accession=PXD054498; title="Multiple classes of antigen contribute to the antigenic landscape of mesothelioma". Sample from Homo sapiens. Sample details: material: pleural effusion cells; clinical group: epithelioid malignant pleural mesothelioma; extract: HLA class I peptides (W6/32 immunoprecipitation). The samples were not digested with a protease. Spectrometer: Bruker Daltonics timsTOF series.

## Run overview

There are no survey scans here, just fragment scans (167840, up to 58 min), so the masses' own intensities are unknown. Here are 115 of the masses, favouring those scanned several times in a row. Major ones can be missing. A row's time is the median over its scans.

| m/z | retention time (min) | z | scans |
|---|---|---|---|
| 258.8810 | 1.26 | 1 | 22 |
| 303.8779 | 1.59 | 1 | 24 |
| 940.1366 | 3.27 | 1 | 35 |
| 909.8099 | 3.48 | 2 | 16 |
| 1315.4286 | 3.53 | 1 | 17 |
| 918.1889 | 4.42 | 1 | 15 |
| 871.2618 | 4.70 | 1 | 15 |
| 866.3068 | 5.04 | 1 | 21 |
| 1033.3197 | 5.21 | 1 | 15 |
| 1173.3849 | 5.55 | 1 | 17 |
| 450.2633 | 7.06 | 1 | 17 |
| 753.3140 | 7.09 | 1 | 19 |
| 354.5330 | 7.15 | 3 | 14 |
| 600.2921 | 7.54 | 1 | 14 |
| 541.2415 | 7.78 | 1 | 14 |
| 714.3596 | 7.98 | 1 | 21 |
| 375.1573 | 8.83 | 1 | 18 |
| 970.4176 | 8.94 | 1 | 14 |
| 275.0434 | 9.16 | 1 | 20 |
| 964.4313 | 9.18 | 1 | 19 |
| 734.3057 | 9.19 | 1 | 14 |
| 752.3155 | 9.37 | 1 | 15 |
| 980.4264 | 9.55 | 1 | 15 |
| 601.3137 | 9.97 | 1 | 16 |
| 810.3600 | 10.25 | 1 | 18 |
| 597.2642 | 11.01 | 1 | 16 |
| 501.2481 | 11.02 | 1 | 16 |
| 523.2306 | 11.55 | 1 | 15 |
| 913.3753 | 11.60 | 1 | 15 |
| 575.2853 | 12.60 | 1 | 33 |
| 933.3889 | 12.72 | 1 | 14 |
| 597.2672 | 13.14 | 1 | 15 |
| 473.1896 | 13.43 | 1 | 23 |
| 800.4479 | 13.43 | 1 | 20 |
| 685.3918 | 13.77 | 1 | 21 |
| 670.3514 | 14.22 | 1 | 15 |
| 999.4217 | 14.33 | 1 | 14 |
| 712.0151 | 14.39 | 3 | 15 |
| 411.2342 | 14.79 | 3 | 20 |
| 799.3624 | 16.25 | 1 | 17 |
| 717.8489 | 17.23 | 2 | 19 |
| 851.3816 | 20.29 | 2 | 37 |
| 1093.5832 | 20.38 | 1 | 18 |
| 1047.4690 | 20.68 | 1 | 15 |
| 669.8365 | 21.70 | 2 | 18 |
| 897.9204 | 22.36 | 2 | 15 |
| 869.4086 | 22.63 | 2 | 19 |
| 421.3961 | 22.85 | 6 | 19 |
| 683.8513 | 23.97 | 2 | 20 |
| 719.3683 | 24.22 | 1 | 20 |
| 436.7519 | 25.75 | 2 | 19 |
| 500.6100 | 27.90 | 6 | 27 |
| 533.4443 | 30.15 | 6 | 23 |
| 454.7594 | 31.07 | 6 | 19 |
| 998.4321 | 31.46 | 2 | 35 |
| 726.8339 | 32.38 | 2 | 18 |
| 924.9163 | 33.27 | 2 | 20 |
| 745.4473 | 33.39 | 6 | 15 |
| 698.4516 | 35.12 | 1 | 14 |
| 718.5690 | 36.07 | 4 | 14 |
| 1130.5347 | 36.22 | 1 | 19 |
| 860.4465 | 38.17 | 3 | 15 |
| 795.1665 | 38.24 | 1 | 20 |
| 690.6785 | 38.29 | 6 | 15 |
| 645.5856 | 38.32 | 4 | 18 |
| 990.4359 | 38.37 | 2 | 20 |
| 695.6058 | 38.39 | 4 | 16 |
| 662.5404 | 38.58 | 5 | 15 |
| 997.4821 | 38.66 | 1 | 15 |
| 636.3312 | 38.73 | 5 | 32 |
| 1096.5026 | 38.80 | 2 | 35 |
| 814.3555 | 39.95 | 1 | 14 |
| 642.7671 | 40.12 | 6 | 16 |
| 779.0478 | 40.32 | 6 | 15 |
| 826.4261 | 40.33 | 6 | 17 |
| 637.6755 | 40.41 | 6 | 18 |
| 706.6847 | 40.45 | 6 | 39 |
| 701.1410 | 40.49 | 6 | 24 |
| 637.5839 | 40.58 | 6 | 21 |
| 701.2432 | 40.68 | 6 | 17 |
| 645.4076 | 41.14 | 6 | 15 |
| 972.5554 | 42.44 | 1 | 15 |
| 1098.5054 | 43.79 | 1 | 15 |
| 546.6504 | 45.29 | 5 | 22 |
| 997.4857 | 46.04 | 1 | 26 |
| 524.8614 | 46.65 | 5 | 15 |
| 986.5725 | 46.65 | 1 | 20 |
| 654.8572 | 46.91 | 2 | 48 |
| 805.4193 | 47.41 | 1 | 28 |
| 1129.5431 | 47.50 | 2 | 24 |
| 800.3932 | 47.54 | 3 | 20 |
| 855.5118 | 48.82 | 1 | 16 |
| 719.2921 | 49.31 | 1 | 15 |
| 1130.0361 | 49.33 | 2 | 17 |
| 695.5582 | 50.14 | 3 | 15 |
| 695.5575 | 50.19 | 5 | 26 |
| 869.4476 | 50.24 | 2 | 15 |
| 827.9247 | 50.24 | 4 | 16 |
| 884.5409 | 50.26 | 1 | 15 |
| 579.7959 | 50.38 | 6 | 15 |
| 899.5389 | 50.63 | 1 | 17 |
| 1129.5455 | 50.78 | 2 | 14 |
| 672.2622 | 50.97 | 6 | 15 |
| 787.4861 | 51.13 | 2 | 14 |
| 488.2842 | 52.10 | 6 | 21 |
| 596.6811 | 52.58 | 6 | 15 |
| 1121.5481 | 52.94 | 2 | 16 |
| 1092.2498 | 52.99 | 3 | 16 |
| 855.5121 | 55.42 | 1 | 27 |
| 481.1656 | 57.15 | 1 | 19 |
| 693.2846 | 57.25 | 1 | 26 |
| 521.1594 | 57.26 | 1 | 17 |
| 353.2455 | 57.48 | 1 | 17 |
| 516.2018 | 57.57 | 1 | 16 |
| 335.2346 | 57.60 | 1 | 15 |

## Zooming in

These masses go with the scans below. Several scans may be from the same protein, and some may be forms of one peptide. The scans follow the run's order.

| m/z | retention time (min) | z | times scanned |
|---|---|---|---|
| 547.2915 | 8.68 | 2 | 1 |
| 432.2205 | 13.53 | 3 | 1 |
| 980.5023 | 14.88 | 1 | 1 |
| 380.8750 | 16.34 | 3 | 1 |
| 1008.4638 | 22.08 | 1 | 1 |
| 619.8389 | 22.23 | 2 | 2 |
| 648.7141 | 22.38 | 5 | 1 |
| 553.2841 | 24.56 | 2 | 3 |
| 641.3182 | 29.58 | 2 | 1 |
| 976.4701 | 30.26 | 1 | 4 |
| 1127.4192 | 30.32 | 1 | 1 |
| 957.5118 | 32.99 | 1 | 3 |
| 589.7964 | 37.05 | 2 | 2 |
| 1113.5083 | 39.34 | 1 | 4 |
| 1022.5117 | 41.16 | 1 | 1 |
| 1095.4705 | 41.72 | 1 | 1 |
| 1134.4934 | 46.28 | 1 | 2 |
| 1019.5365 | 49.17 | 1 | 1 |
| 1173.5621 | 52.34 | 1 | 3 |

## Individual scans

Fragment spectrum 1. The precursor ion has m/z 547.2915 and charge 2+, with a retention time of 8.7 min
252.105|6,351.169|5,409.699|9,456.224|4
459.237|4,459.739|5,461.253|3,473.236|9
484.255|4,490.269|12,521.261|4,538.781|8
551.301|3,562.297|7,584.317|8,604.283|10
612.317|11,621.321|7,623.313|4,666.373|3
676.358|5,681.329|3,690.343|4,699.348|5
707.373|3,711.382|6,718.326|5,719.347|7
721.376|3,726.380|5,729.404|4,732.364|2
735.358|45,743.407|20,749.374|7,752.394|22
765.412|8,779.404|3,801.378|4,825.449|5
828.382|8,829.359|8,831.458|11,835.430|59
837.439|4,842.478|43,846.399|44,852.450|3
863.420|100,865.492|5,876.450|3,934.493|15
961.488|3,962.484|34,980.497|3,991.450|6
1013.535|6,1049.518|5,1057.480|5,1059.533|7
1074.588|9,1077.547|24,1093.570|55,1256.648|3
Best candidate: NHVRNNQVL
Est. probability: 0.99
From: Ribose-5-phosphate isomerase (RPIA, P49247)
Peak identities: 252.105 [b2+] | 351.169 [b3+] | 473.236 [b8-NH3++] | 484.255 [int(VRNN)] | 490.269 [y8++] | 538.781 [p-NH3++] | 604.283 [b5-NH3+] | 621.321 [b5+] | 707.373 [a6+] | 718.326 [b6-NH3+] | 726.380 [y6-NH3+] | 735.358 [b6+] | 743.407 [y6+] | 825.449 [y7-NH3+] | 835.430 [a7+] | 842.478 [y7+] | 846.399 [b7-NH3+] | 863.420 [b7+] | 934.493 [a8+] | 962.484 [b8+] | 1093.570 [p+]

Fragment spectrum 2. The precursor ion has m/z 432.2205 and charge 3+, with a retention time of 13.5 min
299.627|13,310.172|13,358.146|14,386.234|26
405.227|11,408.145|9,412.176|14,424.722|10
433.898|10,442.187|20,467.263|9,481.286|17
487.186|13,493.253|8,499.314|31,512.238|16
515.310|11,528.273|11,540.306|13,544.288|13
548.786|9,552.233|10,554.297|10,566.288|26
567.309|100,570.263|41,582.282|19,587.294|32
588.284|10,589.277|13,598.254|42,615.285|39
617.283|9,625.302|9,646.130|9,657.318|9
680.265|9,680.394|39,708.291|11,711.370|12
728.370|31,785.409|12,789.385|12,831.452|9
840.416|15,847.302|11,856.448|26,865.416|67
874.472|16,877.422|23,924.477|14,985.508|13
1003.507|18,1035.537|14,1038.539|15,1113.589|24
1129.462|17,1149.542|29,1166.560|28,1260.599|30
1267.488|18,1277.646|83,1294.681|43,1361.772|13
Best candidate: KENGWIKEKY
Est. probability: 0.90
From: Coiled-coil domain-containing protein 82 (CCDC82, Q8N4S0)
Peak identities: 299.627 [b5-NH3++] | 310.172 [y2+] | 358.146 [int(NGW)] | 386.234 [int(KEK)] | 412.176 [b4-NH3+] | 424.722 [y6-H2O++] | 487.186 [int(ENGW)] | 493.253 [b8++] | 499.314 [int(IKEK)] | 548.786 [b9-NH3++] | 567.309 [y4+] | 587.294 [a5+] | 598.254 [b5-NH3+] | 615.285 [b5+] | 680.394 [y5+] | 728.370 [b6+] | 856.448 [b7+] | 985.508 [b8+] | 1113.589 [b9+] | 1149.542 [y9-NH3+] | 1166.560 [y9+] | 1294.681 [p+]

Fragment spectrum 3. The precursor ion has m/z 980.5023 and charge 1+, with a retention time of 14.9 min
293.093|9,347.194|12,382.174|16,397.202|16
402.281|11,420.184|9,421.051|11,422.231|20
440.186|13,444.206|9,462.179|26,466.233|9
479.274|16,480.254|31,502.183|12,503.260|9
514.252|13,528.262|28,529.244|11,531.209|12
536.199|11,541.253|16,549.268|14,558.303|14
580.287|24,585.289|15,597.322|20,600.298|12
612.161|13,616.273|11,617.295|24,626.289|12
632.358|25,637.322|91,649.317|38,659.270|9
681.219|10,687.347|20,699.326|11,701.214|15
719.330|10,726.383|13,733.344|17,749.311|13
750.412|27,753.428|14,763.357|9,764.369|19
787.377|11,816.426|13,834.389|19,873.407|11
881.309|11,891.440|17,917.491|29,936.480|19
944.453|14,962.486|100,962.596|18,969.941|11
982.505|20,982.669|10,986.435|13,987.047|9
Best candidate: ETIGTGGFAK
Est. probability: 0.99
From: Maternal embryonic leucine zipper kinase (MELK, Q14680)
Peak identities: 422.231 [y4+] | 479.274 [y5+] | 541.253 [b6-H2O+] | 580.287 [y6+] | 616.273 [b7+] | 637.322 [y7+] | 750.412 [y8+] | 763.357 [b8+] | 834.389 [b9+] | 962.486 [p-H2O+]

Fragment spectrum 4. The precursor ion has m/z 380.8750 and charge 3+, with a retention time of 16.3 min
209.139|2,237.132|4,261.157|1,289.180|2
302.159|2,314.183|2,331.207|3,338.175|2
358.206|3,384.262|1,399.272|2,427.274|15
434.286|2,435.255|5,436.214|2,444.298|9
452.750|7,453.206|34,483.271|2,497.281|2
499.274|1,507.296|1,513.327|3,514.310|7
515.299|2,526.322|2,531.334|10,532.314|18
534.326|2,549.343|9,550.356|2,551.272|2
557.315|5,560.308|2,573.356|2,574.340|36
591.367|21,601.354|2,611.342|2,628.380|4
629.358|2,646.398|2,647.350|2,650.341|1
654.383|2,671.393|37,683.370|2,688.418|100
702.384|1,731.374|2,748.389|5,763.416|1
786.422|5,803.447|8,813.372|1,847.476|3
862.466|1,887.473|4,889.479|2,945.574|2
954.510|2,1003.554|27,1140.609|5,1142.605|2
Best candidate: HVTDPFIRR
Est. probability: 0.99
From: WD and tetratricopeptide repeats protein 1 (WDTC1, Q8N5D0)
Peak identities: 209.139 [a2+] | 237.132 [b2+] | 261.157 [int(FI)] | 314.183 [y2-NH3+] | 338.175 [b3+] | 358.206 [int(PFI)] | 427.274 [y3-NH3+] | 444.298 [y3+] | 452.750 [y7++] | 453.206 [b4+] | 514.310 [int(PFIR)] | 573.356 [y4-H2O+] | 574.340 [y4-NH3+] | 591.367 [y4+] | 671.393 [y5-NH3+] | 688.418 [y5+] | 786.422 [y6-NH3+] | 803.447 [y6+] | 887.473 [y7-NH3+] | 1003.554 [y8+] | 1140.609 [p+]

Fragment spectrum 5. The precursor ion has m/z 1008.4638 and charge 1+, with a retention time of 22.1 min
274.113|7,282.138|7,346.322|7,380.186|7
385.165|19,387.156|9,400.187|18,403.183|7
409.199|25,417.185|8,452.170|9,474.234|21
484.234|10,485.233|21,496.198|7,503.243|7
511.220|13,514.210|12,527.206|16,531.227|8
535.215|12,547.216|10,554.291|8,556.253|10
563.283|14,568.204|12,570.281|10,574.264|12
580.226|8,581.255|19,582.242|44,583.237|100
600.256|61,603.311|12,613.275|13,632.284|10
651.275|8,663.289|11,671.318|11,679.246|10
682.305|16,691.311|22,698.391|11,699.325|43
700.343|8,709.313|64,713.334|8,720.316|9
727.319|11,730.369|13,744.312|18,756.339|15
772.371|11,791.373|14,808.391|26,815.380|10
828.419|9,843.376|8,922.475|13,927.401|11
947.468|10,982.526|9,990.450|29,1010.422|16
Best candidate: EAVQGDVGSF
Est. probability: 0.99
From: 2-hydroxyacyl-CoA lyase 2 (ILVBL, A1L0T0)
Peak identities: 409.199 [y4+] | 485.233 [b5+] | 581.255 [y6+] | 582.242 [b6-H2O+] | 583.237 [b6-NH3+] | 600.256 [b6+] | 682.305 [b7-NH3+] | 691.311 [y7-H2O+] | 699.325 [b7+] | 709.313 [y7+] | 756.339 [b8+] | 791.373 [y8-NH3+] | 808.391 [y8+] | 815.380 [a9+] | 843.376 [b9+] | 990.450 [p-H2O+]

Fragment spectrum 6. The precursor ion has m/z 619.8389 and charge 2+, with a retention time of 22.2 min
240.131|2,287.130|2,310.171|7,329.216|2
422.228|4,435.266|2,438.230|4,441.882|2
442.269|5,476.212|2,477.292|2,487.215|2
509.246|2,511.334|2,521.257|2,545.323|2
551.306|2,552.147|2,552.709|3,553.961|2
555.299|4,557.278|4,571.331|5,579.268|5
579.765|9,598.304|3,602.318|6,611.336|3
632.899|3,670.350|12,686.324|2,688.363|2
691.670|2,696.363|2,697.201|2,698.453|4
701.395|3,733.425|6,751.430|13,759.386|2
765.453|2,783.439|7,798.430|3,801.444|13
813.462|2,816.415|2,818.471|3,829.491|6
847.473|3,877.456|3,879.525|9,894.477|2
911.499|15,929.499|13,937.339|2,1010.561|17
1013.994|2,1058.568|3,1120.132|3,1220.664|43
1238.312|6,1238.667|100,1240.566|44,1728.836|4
Best candidate: EVMKSIIQKY
Est. probability: 0.99
From: D-ribitol-5-phosphate cytidylyltransferase (CRPPA, A4D126)
Peak identities: 310.171 [y2+] | 329.216 [int(KSI)] | 438.230 [y3+] | 551.306 [y4+] | 557.278 [b5-H2O+] | 611.336 [p-NH3++] | 670.350 [b6-H2O+] | 688.363 [b6+] | 733.425 [y6-H2O+] | 751.430 [y6+] | 783.439 [b7-H2O+] | 801.444 [b7+] | 879.525 [y7+] | 911.499 [b8-H2O+] | 929.499 [b8+] | 1010.561 [y8+] | 1238.667 [p+]

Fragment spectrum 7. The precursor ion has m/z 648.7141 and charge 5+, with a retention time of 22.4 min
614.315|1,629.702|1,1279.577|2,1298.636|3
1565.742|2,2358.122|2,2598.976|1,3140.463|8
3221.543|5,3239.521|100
Best candidate: no confident match

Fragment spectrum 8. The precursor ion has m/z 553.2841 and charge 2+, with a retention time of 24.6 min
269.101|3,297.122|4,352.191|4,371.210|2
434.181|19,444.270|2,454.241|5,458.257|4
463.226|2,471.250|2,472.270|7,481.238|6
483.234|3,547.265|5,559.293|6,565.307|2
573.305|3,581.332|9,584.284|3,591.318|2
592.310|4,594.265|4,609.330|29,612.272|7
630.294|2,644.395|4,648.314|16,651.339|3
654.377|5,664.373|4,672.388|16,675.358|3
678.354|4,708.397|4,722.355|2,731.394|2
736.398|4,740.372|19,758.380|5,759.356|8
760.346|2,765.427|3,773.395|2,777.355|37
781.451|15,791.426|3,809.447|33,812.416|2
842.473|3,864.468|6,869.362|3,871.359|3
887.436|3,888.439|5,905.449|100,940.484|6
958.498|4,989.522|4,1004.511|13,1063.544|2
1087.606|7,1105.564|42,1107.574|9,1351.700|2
Best candidate: TVKETIHMF
Est. probability: 0.99
From: WD and tetratricopeptide repeats protein 1 (WDTC1, Q8N5D0)
Peak identities: 269.101 [int(HM)] | 297.122 [y2+] | 352.191 [int(TIH)] | 434.181 [y3+] | 458.257 [b4+] | 472.270 [int(KETI)] | 481.238 [int(ETIH)] | 483.234 [int(TIHM)] | 547.265 [y4+] | 630.294 [y5-H2O+] | 644.395 [a6+] | 648.314 [y5+] | 654.377 [b6-H2O+] | 672.388 [b6+] | 777.355 [y6+] | 781.451 [a7+] | 791.426 [b7-H2O+] | 809.447 [b7+] | 887.436 [y7-H2O+] | 905.449 [y7+] | 940.484 [b8+] | 1004.511 [y8+] | 1105.564 [p+]

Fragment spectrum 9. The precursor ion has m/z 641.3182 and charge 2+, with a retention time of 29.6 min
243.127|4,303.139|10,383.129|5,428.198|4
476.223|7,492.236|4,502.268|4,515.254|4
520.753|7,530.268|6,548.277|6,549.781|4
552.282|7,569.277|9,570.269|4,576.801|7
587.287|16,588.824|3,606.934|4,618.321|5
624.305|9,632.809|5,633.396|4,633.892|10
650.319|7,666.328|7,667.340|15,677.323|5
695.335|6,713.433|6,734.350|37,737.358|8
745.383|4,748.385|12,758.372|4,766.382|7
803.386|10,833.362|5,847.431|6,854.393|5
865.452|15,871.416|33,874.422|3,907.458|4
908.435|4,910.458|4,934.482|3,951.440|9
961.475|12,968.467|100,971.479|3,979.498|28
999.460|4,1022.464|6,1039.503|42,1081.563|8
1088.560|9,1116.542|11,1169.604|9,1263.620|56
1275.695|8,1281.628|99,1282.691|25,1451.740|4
Best candidate: EIAPHFAVNHF
Est. probability: 0.99
From: Tetratricopeptide repeat protein 17 (TTC17, Q96AE7)
Peak identities: 243.127 [b2+] | 303.139 [y2+] | 476.223 [y8-NH3++] | 530.268 [b5-H2O+] | 548.277 [b5+] | 549.781 [b10-H2O++] | 552.282 [int(PHFAV)] | 570.269 [y5-NH3+] | 576.801 [y10++] | 587.287 [y5+] | 632.809 [p-NH3++] | 666.328 [int(PHFAVN)] | 667.340 [a6+] | 677.323 [b6-H2O+] | 695.335 [b6+] | 734.350 [y6+] | 748.385 [b7-H2O+] | 766.382 [b7+] | 847.431 [b8-H2O+] | 854.393 [y7-NH3+] | 865.452 [b8+] | 871.416 [y7+] | 951.440 [y8-NH3+] | 961.475 [b9-H2O+] | 968.467 [y8+] | 979.498 [b9+] | 1022.464 [y9-NH3+] | 1039.503 [y9+] | 1088.560 [a10+] | 1116.542 [b10+] | 1281.628 [p+]

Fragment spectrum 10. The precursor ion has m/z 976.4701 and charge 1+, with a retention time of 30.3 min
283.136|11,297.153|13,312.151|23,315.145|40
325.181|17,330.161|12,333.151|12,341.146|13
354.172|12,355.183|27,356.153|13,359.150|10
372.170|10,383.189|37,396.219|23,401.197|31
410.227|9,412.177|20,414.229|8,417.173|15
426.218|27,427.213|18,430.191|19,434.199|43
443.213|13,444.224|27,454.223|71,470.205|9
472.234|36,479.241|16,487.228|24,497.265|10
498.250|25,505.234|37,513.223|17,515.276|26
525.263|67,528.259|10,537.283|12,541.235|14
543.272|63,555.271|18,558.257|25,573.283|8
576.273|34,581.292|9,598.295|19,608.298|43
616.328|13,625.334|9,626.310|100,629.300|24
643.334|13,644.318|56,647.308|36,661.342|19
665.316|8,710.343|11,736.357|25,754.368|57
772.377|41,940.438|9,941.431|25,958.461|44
Best candidate: ESIAAATQW
Est. probability: 0.99
From: 17-beta-hydroxysteroid dehydrogenase type 6 (HSD17B6, O14756)
Peak identities: 315.145 [y2-H2O+] | 330.161 [b3+] | 333.151 [y2+] | 383.189 [b4-H2O+] | 401.197 [b4+] | 434.199 [y3+] | 454.223 [b5-H2O+] | 472.234 [b5+] | 487.228 [y4-H2O+] | 505.234 [y4+] | 515.276 [a6+] | 525.263 [b6-H2O+] | 543.272 [b6+] | 558.257 [y5-H2O+] | 576.273 [y5+] | 616.328 [a7+] | 626.310 [b7-H2O+] | 629.300 [y6-H2O+] | 644.318 [b7+] | 647.308 [y6+] | 754.368 [b8-H2O+] | 772.377 [b8+] | 958.461 [p-H2O+]

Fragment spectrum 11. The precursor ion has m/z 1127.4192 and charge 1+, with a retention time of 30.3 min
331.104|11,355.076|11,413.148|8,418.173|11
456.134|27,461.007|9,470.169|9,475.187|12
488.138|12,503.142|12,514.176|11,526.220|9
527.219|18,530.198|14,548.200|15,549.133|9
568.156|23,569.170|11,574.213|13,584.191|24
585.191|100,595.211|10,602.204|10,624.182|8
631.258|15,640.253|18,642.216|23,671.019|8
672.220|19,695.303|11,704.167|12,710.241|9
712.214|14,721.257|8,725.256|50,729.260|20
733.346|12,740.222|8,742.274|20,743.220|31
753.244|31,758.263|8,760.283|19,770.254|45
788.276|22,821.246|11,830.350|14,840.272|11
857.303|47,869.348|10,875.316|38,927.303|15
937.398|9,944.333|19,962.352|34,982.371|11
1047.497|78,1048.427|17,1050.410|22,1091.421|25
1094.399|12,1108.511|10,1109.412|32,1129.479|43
Best candidate: EEDNGGWSSF
Est. probability: 0.99
From: Lymphocyte cytosolic protein 2 (LCP2, Q13094)
Peak identities: 418.173 [int(GWSS)] | 526.220 [y4+] | 574.213 [a6+] | 584.191 [b6-H2O+] | 585.191 [b6-NH3+] | 602.204 [b6+] | 640.253 [y6+] | 760.283 [a7+] | 770.254 [b7-H2O+] | 788.276 [b7+] | 857.303 [b8-H2O+] | 869.348 [y8+] | 875.316 [b8+] | 944.333 [b9-H2O+] | 962.352 [b9+] | 1109.412 [p-H2O+]

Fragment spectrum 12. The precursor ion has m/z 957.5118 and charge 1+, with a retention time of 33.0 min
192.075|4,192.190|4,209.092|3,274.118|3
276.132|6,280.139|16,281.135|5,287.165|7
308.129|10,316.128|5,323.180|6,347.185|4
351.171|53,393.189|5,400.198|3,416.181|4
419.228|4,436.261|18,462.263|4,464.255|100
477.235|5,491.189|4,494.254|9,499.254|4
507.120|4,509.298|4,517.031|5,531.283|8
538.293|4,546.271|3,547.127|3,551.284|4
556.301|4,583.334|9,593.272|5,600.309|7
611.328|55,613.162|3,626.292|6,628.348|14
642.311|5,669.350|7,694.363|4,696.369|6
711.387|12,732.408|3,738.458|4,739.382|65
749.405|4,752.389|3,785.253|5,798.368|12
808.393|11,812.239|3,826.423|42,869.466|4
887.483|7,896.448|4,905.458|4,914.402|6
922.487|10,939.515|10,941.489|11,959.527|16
Best candidate: AHAAIFQSL
Est. probability: 0.99
From: Kinase non-catalytic C-lobe domain-containing protein 1 (KNDC1, Q76NI1)
Peak identities: 276.132 [int(FQ)] | 280.139 [b3+] | 323.180 [a4+] | 347.185 [y3+] | 351.171 [b4+] | 436.261 [a5+] | 464.255 [b5+] | 477.235 [y4-NH3+] | 494.254 [y4+] | 583.334 [a6+] | 611.328 [b6+] | 711.387 [a7+] | 739.382 [b7+] | 749.405 [y7+] | 808.393 [b8-H2O+] | 826.423 [b8+] | 869.466 [y8-NH3+] | 939.515 [p-H2O+]

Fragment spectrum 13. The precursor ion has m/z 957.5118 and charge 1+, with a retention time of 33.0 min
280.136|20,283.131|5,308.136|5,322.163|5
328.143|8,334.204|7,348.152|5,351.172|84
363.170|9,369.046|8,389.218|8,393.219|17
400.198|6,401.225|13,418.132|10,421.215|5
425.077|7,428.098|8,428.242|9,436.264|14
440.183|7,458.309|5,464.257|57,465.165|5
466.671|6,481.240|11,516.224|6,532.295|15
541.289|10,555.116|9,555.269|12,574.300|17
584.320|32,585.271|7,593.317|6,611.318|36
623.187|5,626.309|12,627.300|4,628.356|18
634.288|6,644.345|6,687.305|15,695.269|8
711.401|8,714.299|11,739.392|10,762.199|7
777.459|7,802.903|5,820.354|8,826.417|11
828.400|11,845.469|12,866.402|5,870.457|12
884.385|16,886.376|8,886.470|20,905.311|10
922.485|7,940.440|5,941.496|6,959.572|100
The same precursor as scan 12 and at about the same time. Shared peaks include scan 12's b3+, b4+, b5+, b6+, b7+ and b8+.
Best candidate: AHAAIFQSL
Est. probability: 0.99
From: Kinase non-catalytic C-lobe domain-containing protein 1 (KNDC1, Q76NI1)
Peak identities: 280.136 [b3+] | 351.172 [b4+] | 389.218 [int(IFQ)] | 393.219 [int(HAAI)] | 436.264 [a5+] | 464.257 [b5+] | 593.317 [b6-H2O+] | 611.318 [b6+] | 739.392 [b7+] | 826.417 [b8+] | 886.470 [y8+]

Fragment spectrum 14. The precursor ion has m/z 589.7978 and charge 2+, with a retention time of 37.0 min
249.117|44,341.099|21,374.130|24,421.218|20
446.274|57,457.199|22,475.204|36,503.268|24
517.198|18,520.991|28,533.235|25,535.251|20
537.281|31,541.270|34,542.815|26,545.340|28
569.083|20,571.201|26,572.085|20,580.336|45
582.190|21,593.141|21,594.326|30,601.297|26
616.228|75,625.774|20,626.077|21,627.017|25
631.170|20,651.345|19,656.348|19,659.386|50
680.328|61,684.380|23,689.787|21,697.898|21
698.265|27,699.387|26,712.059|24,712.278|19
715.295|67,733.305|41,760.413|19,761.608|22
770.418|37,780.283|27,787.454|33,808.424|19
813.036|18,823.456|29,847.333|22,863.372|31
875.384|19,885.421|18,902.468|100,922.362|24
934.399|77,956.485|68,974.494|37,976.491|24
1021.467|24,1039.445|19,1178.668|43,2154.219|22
Best candidate: EFDQNVKLW
Est. probability: 0.90
From: Cysteine and histidine-rich domain-containing protein 1 (CHORDC1, Q9UHD1)
Peak identities: 249.117 [a2+] | 374.130 [b3-H2O+] | 446.274 [y3+] | 457.199 [int(DQNV)] | 545.340 [y4+] | 616.228 [b5-H2O+] | 659.386 [y5+] | 715.295 [b6-H2O+] | 733.305 [b6+] | 770.418 [y6-NH3+] | 787.454 [y6+] | 902.468 [y7+] | 956.485 [b8-H2O+] | 974.494 [b8+]

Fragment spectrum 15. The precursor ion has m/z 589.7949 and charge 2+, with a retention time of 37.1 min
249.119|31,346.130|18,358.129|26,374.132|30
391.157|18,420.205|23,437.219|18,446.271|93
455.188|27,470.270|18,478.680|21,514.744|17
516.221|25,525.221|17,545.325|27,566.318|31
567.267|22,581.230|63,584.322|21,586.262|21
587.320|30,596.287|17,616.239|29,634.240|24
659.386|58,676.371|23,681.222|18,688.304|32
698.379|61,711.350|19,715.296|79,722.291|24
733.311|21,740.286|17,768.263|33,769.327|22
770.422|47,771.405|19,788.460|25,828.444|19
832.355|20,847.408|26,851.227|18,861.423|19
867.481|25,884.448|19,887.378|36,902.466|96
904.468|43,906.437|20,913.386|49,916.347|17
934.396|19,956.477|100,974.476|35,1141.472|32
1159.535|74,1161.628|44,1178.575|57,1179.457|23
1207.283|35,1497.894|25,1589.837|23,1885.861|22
Same precursor as scan 14 and at about the same time. Recurring here: scan 14's b6+, b8+, y3+, y5+ and y7+.
Best candidate: EFDQNVKLW
Est. probability: 0.99
From: Cysteine and histidine-rich domain-containing protein 1 (CHORDC1, Q9UHD1)
Peak identities: 249.119 [a2+] | 358.129 [int(DQN)] | 374.132 [b3-H2O+] | 391.157 [int(FDQ)] | 446.271 [y3+] | 470.270 [int(QNVK)] | 545.325 [y4+] | 616.239 [b5-H2O+] | 634.240 [b5+] | 659.386 [y5+] | 715.296 [b6-H2O+] | 733.311 [b6+] | 770.422 [y6-NH3+] | 861.423 [b7+] | 884.448 [y7-H2O+] | 902.466 [y7+] | 956.477 [b8-H2O+] | 974.476 [b8+] | 1178.575 [p+]

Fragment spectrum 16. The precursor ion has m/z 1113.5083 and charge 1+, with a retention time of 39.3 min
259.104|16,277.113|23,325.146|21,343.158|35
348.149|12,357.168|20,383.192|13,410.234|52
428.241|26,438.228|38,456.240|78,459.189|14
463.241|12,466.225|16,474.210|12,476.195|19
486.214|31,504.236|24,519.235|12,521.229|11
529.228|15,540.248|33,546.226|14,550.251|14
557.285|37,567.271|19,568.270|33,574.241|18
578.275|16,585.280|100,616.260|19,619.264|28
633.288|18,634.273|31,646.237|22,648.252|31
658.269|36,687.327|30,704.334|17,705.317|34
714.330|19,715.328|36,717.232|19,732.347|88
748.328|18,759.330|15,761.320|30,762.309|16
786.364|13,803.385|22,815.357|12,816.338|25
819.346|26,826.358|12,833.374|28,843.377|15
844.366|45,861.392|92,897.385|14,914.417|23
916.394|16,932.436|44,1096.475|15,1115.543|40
Best candidate: EVNIEFEAY
Est. probability: 0.99
From: BRCA2 and CDKN1A-interacting protein (BCCIP, Q9P287)
Peak identities: 259.104 [int(EF-H2O)] | 277.113 [int(EF)] | 343.158 [b3+] | 348.149 [int(FEA)] | 357.168 [int(NIE)] | 428.241 [a4+] | 438.228 [b4-H2O+] | 456.240 [b4+] | 504.236 [int(NIEF)] | 519.235 [int(IEFE)] | 529.228 [y4+] | 557.285 [a5+] | 567.271 [b5-H2O+] | 568.270 [b5-NH3+] | 585.280 [b5+] | 658.269 [y5+] | 714.330 [b6-H2O+] | 715.328 [b6-NH3+] | 732.347 [b6+] | 843.377 [b7-H2O+] | 844.366 [b7-NH3+] | 861.392 [b7+] | 914.417 [b8-H2O+] | 932.436 [b8+] | 1096.475 [p-NH3+]

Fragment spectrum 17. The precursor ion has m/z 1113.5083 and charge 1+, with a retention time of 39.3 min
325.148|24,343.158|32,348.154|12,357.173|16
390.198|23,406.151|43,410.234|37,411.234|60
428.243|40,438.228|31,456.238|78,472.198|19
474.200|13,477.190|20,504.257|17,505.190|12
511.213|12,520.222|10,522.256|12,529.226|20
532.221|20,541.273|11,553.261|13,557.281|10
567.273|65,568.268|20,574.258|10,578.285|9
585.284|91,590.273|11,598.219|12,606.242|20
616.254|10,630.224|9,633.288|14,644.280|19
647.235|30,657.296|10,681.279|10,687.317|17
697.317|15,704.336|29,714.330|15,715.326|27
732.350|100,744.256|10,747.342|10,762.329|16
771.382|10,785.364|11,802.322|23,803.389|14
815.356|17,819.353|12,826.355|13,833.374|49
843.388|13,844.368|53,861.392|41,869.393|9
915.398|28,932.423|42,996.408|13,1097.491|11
The same precursor as scan 16 and at about the same time. The peaks in common include scan 16's b3+, b4+, b5+, b6+, b7+, b8+ and y4+.
Best candidate: EVNIEFEAY
Est. probability: 0.99
From: BRCA2 and CDKN1A-interacting protein (BCCIP, Q9P287)
Peak identities: 343.158 [b3+] | 348.154 [int(FEA)] | 357.173 [int(NIE)] | 390.198 [int(IEF)] | 406.151 [int(EFE)] | 428.243 [a4+] | 438.228 [b4-H2O+] | 456.238 [b4+] | 477.190 [int(EFEA)] | 511.213 [y4-H2O+] | 529.226 [y4+] | 557.281 [a5+] | 567.273 [b5-H2O+] | 568.268 [b5-H2O+ 13C] | 585.284 [b5+] | 715.326 [b6-NH3+] | 732.350 [b6+] | 843.388 [b7-H2O+] | 844.368 [b7-NH3+] | 861.392 [b7+] | 915.398 [b8-NH3+] | 932.423 [b8+]

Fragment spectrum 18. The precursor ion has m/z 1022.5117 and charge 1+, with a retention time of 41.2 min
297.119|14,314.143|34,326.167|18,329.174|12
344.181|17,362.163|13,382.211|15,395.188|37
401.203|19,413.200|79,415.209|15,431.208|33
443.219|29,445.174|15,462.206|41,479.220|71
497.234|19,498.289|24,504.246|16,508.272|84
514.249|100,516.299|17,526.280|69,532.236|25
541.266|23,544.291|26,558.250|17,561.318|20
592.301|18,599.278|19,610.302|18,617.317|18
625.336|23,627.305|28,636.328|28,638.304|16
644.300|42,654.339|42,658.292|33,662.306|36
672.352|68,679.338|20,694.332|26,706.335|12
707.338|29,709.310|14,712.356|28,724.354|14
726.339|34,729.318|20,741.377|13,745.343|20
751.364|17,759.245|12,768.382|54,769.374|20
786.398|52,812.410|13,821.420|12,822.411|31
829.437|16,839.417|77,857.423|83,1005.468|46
Best candidate: ETISLQNAF
Est. probability: 0.99
From: Kinase non-catalytic C-lobe domain-containing protein 1 (KNDC1, Q76NI1)
Peak identities: 314.143 [int(QNA)] | 329.174 [int(SLQ)] | 344.181 [b3+] | 413.200 [b4-H2O+] | 431.208 [b4+] | 443.219 [int(SLQN)] | 479.220 [y4+] | 516.299 [a5+] | 526.280 [b5-H2O+] | 544.291 [b5+] | 592.301 [y5+] | 654.339 [b6-H2O+] | 662.306 [y6-NH3+] | 672.352 [b6+] | 679.338 [y6+] | 768.382 [b7-H2O+] | 769.374 [b7-NH3+] | 786.398 [b7+] | 829.437 [a8+] | 839.417 [b8-H2O+] | 857.423 [b8+] | 1005.468 [p-NH3+]

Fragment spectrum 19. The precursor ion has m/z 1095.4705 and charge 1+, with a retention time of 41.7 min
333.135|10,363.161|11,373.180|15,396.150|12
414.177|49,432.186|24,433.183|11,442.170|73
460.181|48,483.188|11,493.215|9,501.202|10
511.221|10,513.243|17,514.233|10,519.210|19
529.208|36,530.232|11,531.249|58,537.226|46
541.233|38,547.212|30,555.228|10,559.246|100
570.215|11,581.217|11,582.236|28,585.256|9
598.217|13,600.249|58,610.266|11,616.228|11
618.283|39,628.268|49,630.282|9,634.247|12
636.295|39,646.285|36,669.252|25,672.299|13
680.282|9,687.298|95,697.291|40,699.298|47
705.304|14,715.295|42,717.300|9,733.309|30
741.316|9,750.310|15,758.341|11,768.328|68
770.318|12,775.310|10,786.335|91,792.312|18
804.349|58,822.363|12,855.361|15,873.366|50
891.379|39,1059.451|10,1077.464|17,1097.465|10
Best candidate: DASWVSSASW
Est. probability: 0.99
From: ER membrane protein complex subunit 3 (EMC3, Q9P0I2)
Peak identities: 333.135 [int(SSAS)] | 363.161 [y3+] | 373.180 [int(SWV)] | 432.186 [y4-H2O+] | 433.183 [y4-H2O+ 13C] | 460.181 [b4+] | 519.210 [y5-H2O+] | 531.249 [a5+] | 537.226 [y5+] | 541.233 [b5-H2O+] | 559.246 [b5+] | 618.283 [y6-H2O+] | 628.268 [b6-H2O+] | 636.295 [y6+] | 646.285 [b6+] | 715.295 [b7-H2O+] | 733.309 [b7+] | 786.335 [b8-H2O+] | 804.349 [b8+] | 822.363 [y7+] | 873.366 [b9-H2O+] | 891.379 [b9+] | 1077.464 [p-H2O+]

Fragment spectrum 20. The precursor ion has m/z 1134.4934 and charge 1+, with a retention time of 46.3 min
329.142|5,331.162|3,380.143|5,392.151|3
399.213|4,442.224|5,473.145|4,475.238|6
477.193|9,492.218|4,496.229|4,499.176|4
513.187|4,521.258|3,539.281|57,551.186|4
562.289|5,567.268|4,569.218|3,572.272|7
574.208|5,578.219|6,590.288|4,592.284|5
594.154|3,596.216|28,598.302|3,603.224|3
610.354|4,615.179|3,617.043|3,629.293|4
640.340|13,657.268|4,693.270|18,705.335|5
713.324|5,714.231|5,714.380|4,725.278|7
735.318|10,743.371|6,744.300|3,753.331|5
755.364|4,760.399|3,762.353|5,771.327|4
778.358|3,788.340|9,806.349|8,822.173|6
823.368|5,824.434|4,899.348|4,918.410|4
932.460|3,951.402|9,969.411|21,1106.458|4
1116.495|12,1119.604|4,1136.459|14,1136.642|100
Best candidate: SEYDTPLYF
Est. probability: 0.99
From: Actin-histidine N-methyltransferase (SETD3, Q86TU7)
Peak identities: 329.142 [y2+] | 380.143 [b3+] | 442.224 [y3+] | 477.193 [int(YDTP)] | 539.281 [y4+] | 578.219 [b5-H2O+] | 596.216 [b5+] | 640.340 [y5+] | 693.270 [b6+] | 755.364 [y6+] | 778.358 [a7+] | 788.340 [b7-H2O+] | 806.349 [b7+] | 918.410 [y7+] | 951.402 [b8-H2O+] | 969.411 [b8+] | 1116.495 [p-H2O+]

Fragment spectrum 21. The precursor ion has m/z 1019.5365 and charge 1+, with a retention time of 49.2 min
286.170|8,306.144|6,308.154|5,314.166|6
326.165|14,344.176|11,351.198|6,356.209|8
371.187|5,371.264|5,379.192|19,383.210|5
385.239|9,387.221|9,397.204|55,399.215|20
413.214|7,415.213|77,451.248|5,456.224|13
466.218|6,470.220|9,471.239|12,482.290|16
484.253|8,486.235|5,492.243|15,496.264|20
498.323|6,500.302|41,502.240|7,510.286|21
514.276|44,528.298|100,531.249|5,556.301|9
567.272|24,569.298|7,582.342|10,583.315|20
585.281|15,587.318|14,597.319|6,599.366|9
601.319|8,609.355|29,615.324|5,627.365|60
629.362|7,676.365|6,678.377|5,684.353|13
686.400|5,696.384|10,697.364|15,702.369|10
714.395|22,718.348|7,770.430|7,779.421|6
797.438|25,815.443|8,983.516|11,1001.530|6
Best candidate: ELTAIVSTW
Est. probability: 0.99
From: Tetratricopeptide repeat protein 17 (TTC17, Q96AE7)
Peak identities: 286.170 [int(LTA)] | 306.144 [y2+] | 344.176 [b3+] | 385.239 [int(TAIV)] | 387.221 [a4+] | 397.204 [b4-H2O+] | 415.213 [b4+] | 492.243 [y4+] | 500.302 [a5+] | 510.286 [b5-H2O+] | 528.298 [b5+] | 587.318 [y5-H2O+] | 599.366 [a6+] | 609.355 [b6-H2O+] | 627.365 [b6+] | 676.365 [y6+] | 686.400 [a7+] | 696.384 [b7-H2O+] | 714.395 [b7+] | 797.438 [b8-H2O+] | 815.443 [b8+] | 1001.530 [p-H2O+]

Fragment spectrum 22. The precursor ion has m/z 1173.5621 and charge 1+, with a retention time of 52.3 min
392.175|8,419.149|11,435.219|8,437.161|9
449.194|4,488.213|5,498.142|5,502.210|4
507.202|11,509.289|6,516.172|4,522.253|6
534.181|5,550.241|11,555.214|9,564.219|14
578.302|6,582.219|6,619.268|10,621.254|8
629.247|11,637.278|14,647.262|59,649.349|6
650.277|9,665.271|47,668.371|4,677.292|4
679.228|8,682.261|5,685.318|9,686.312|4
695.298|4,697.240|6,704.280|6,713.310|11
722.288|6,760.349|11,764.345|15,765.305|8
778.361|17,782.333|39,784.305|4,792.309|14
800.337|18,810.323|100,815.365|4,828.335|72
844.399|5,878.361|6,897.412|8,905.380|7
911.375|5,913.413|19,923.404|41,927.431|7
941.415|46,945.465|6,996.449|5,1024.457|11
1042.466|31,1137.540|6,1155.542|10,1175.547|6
Best candidate: DLYDGTYITL
Est. probability: 0.99
From: Tetratricopeptide repeat protein 17 (TTC17, Q96AE7)
Peak identities: 392.175 [b3+] | 435.219 [int(GTYI)] | 437.161 [int(YDGT)] | 449.194 [int(LYDG)] | 507.202 [b4+] | 509.289 [y4+] | 564.219 [b5+] | 637.278 [a6+] | 647.262 [b6-H2O+] | 649.349 [y6-H2O+] | 665.271 [b6+] | 800.337 [a7+] | 810.323 [b7-H2O+] | 828.335 [b7+] | 913.413 [a8+] | 923.404 [b8-H2O+] | 927.431 [y8-H2O+] | 941.415 [b8+] | 945.465 [y8+] | 1024.457 [b9-H2O+] | 1042.466 [b9+] | 1155.542 [p-H2O+]

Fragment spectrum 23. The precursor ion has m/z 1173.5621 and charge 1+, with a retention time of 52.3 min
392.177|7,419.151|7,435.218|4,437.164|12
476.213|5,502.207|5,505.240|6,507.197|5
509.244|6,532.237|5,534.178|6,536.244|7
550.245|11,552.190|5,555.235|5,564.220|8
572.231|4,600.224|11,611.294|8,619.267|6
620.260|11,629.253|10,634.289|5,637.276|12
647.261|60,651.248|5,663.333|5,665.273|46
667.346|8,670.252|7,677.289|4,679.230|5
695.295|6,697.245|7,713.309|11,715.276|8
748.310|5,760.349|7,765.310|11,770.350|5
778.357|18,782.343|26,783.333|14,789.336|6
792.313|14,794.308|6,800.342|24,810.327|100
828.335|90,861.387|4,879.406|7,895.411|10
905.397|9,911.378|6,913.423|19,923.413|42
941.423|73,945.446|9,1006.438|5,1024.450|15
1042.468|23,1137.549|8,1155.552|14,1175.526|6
Same precursor as scan 22 and at about the same time. The peaks in common include scan 22's b3+, b4+, b5+, b6+, b7+, b8+, b9+ and y8+.
Best candidate: DLYDGTYITL
Est. probability: 0.99
From: Tetratricopeptide repeat protein 17 (TTC17, Q96AE7)
Peak identities: 392.177 [b3+] | 435.218 [int(GTYI)] | 437.164 [int(YDGT)] | 507.197 [b4+] | 564.220 [b5+] | 637.276 [a6+] | 647.261 [b6-H2O+] | 665.273 [b6+] | 667.346 [y6+] | 800.342 [a7+] | 810.327 [b7-H2O+] | 828.335 [b7+] | 913.423 [a8+] | 923.413 [b8-H2O+] | 941.423 [b8+] | 945.446 [y8+] | 1024.450 [b9-H2O+] | 1042.468 [b9+] | 1155.552 [p-H2O+]

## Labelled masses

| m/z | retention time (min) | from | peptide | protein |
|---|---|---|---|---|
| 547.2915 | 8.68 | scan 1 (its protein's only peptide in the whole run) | NHVRNNQVL | RPIA (rests on one peptide) |
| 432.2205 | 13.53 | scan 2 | KENGWIKEKY | CCDC82 |
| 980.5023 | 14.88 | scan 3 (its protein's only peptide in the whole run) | ETIGTGGFAK | MELK (rests on one peptide) |
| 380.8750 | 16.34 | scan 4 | HVTDPFIRR | WDTC1 |
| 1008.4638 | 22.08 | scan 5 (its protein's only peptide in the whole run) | EAVQGDVGSF | ILVBL (rests on one peptide) |
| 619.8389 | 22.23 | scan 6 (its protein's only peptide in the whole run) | EVMKSIIQKY | CRPPA (rests on one peptide) |
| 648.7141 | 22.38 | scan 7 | no label | - |
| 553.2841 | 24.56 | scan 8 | TVKETIHMF | WDTC1 |
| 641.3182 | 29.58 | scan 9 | EIAPHFAVNHF | TTC17 |
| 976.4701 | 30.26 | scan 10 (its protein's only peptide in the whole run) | ESIAAATQW | HSD17B6 (rests on one peptide) |
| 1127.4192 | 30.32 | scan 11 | EEDNGGWSSF | LCP2 |
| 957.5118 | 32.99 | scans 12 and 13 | AHAAIFQSL | KNDC1 |
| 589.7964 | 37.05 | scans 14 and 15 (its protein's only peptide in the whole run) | EFDQNVKLW | CHORDC1 (rests on one peptide) |
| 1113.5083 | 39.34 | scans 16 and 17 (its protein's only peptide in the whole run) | EVNIEFEAY | BCCIP (rests on one peptide) |
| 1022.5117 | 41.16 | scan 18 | ETISLQNAF | KNDC1 |
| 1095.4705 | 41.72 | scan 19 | DASWVSSASW | EMC3 |
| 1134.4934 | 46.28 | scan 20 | SEYDTPLYF | SETD3 |
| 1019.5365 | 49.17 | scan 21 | ELTAIVSTW | TTC17 |
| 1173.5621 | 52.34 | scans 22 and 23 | DLYDGTYITL | TTC17 |

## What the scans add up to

- Scans 4 and 8: 2 peptides of WD and tetratricopeptide repeats protein 1 (WDTC1, Q8N5D0). These scans cover residues 28-36 and 122-130 of its 677 residues.
- Scans 9, 21, 22 and 23: 3 peptides of Tetratricopeptide repeat protein 17 (TTC17, Q96AE7). These scans cover residues 125-134, 912-920 and 1079-1089 of its 1141 residues.
- Scans 12, 13 and 18: 2 peptides of Kinase non-catalytic C-lobe domain-containing protein 1 (KNDC1, Q76NI1). These scans cover residues 70-78 and 610-618 of its 1749 residues.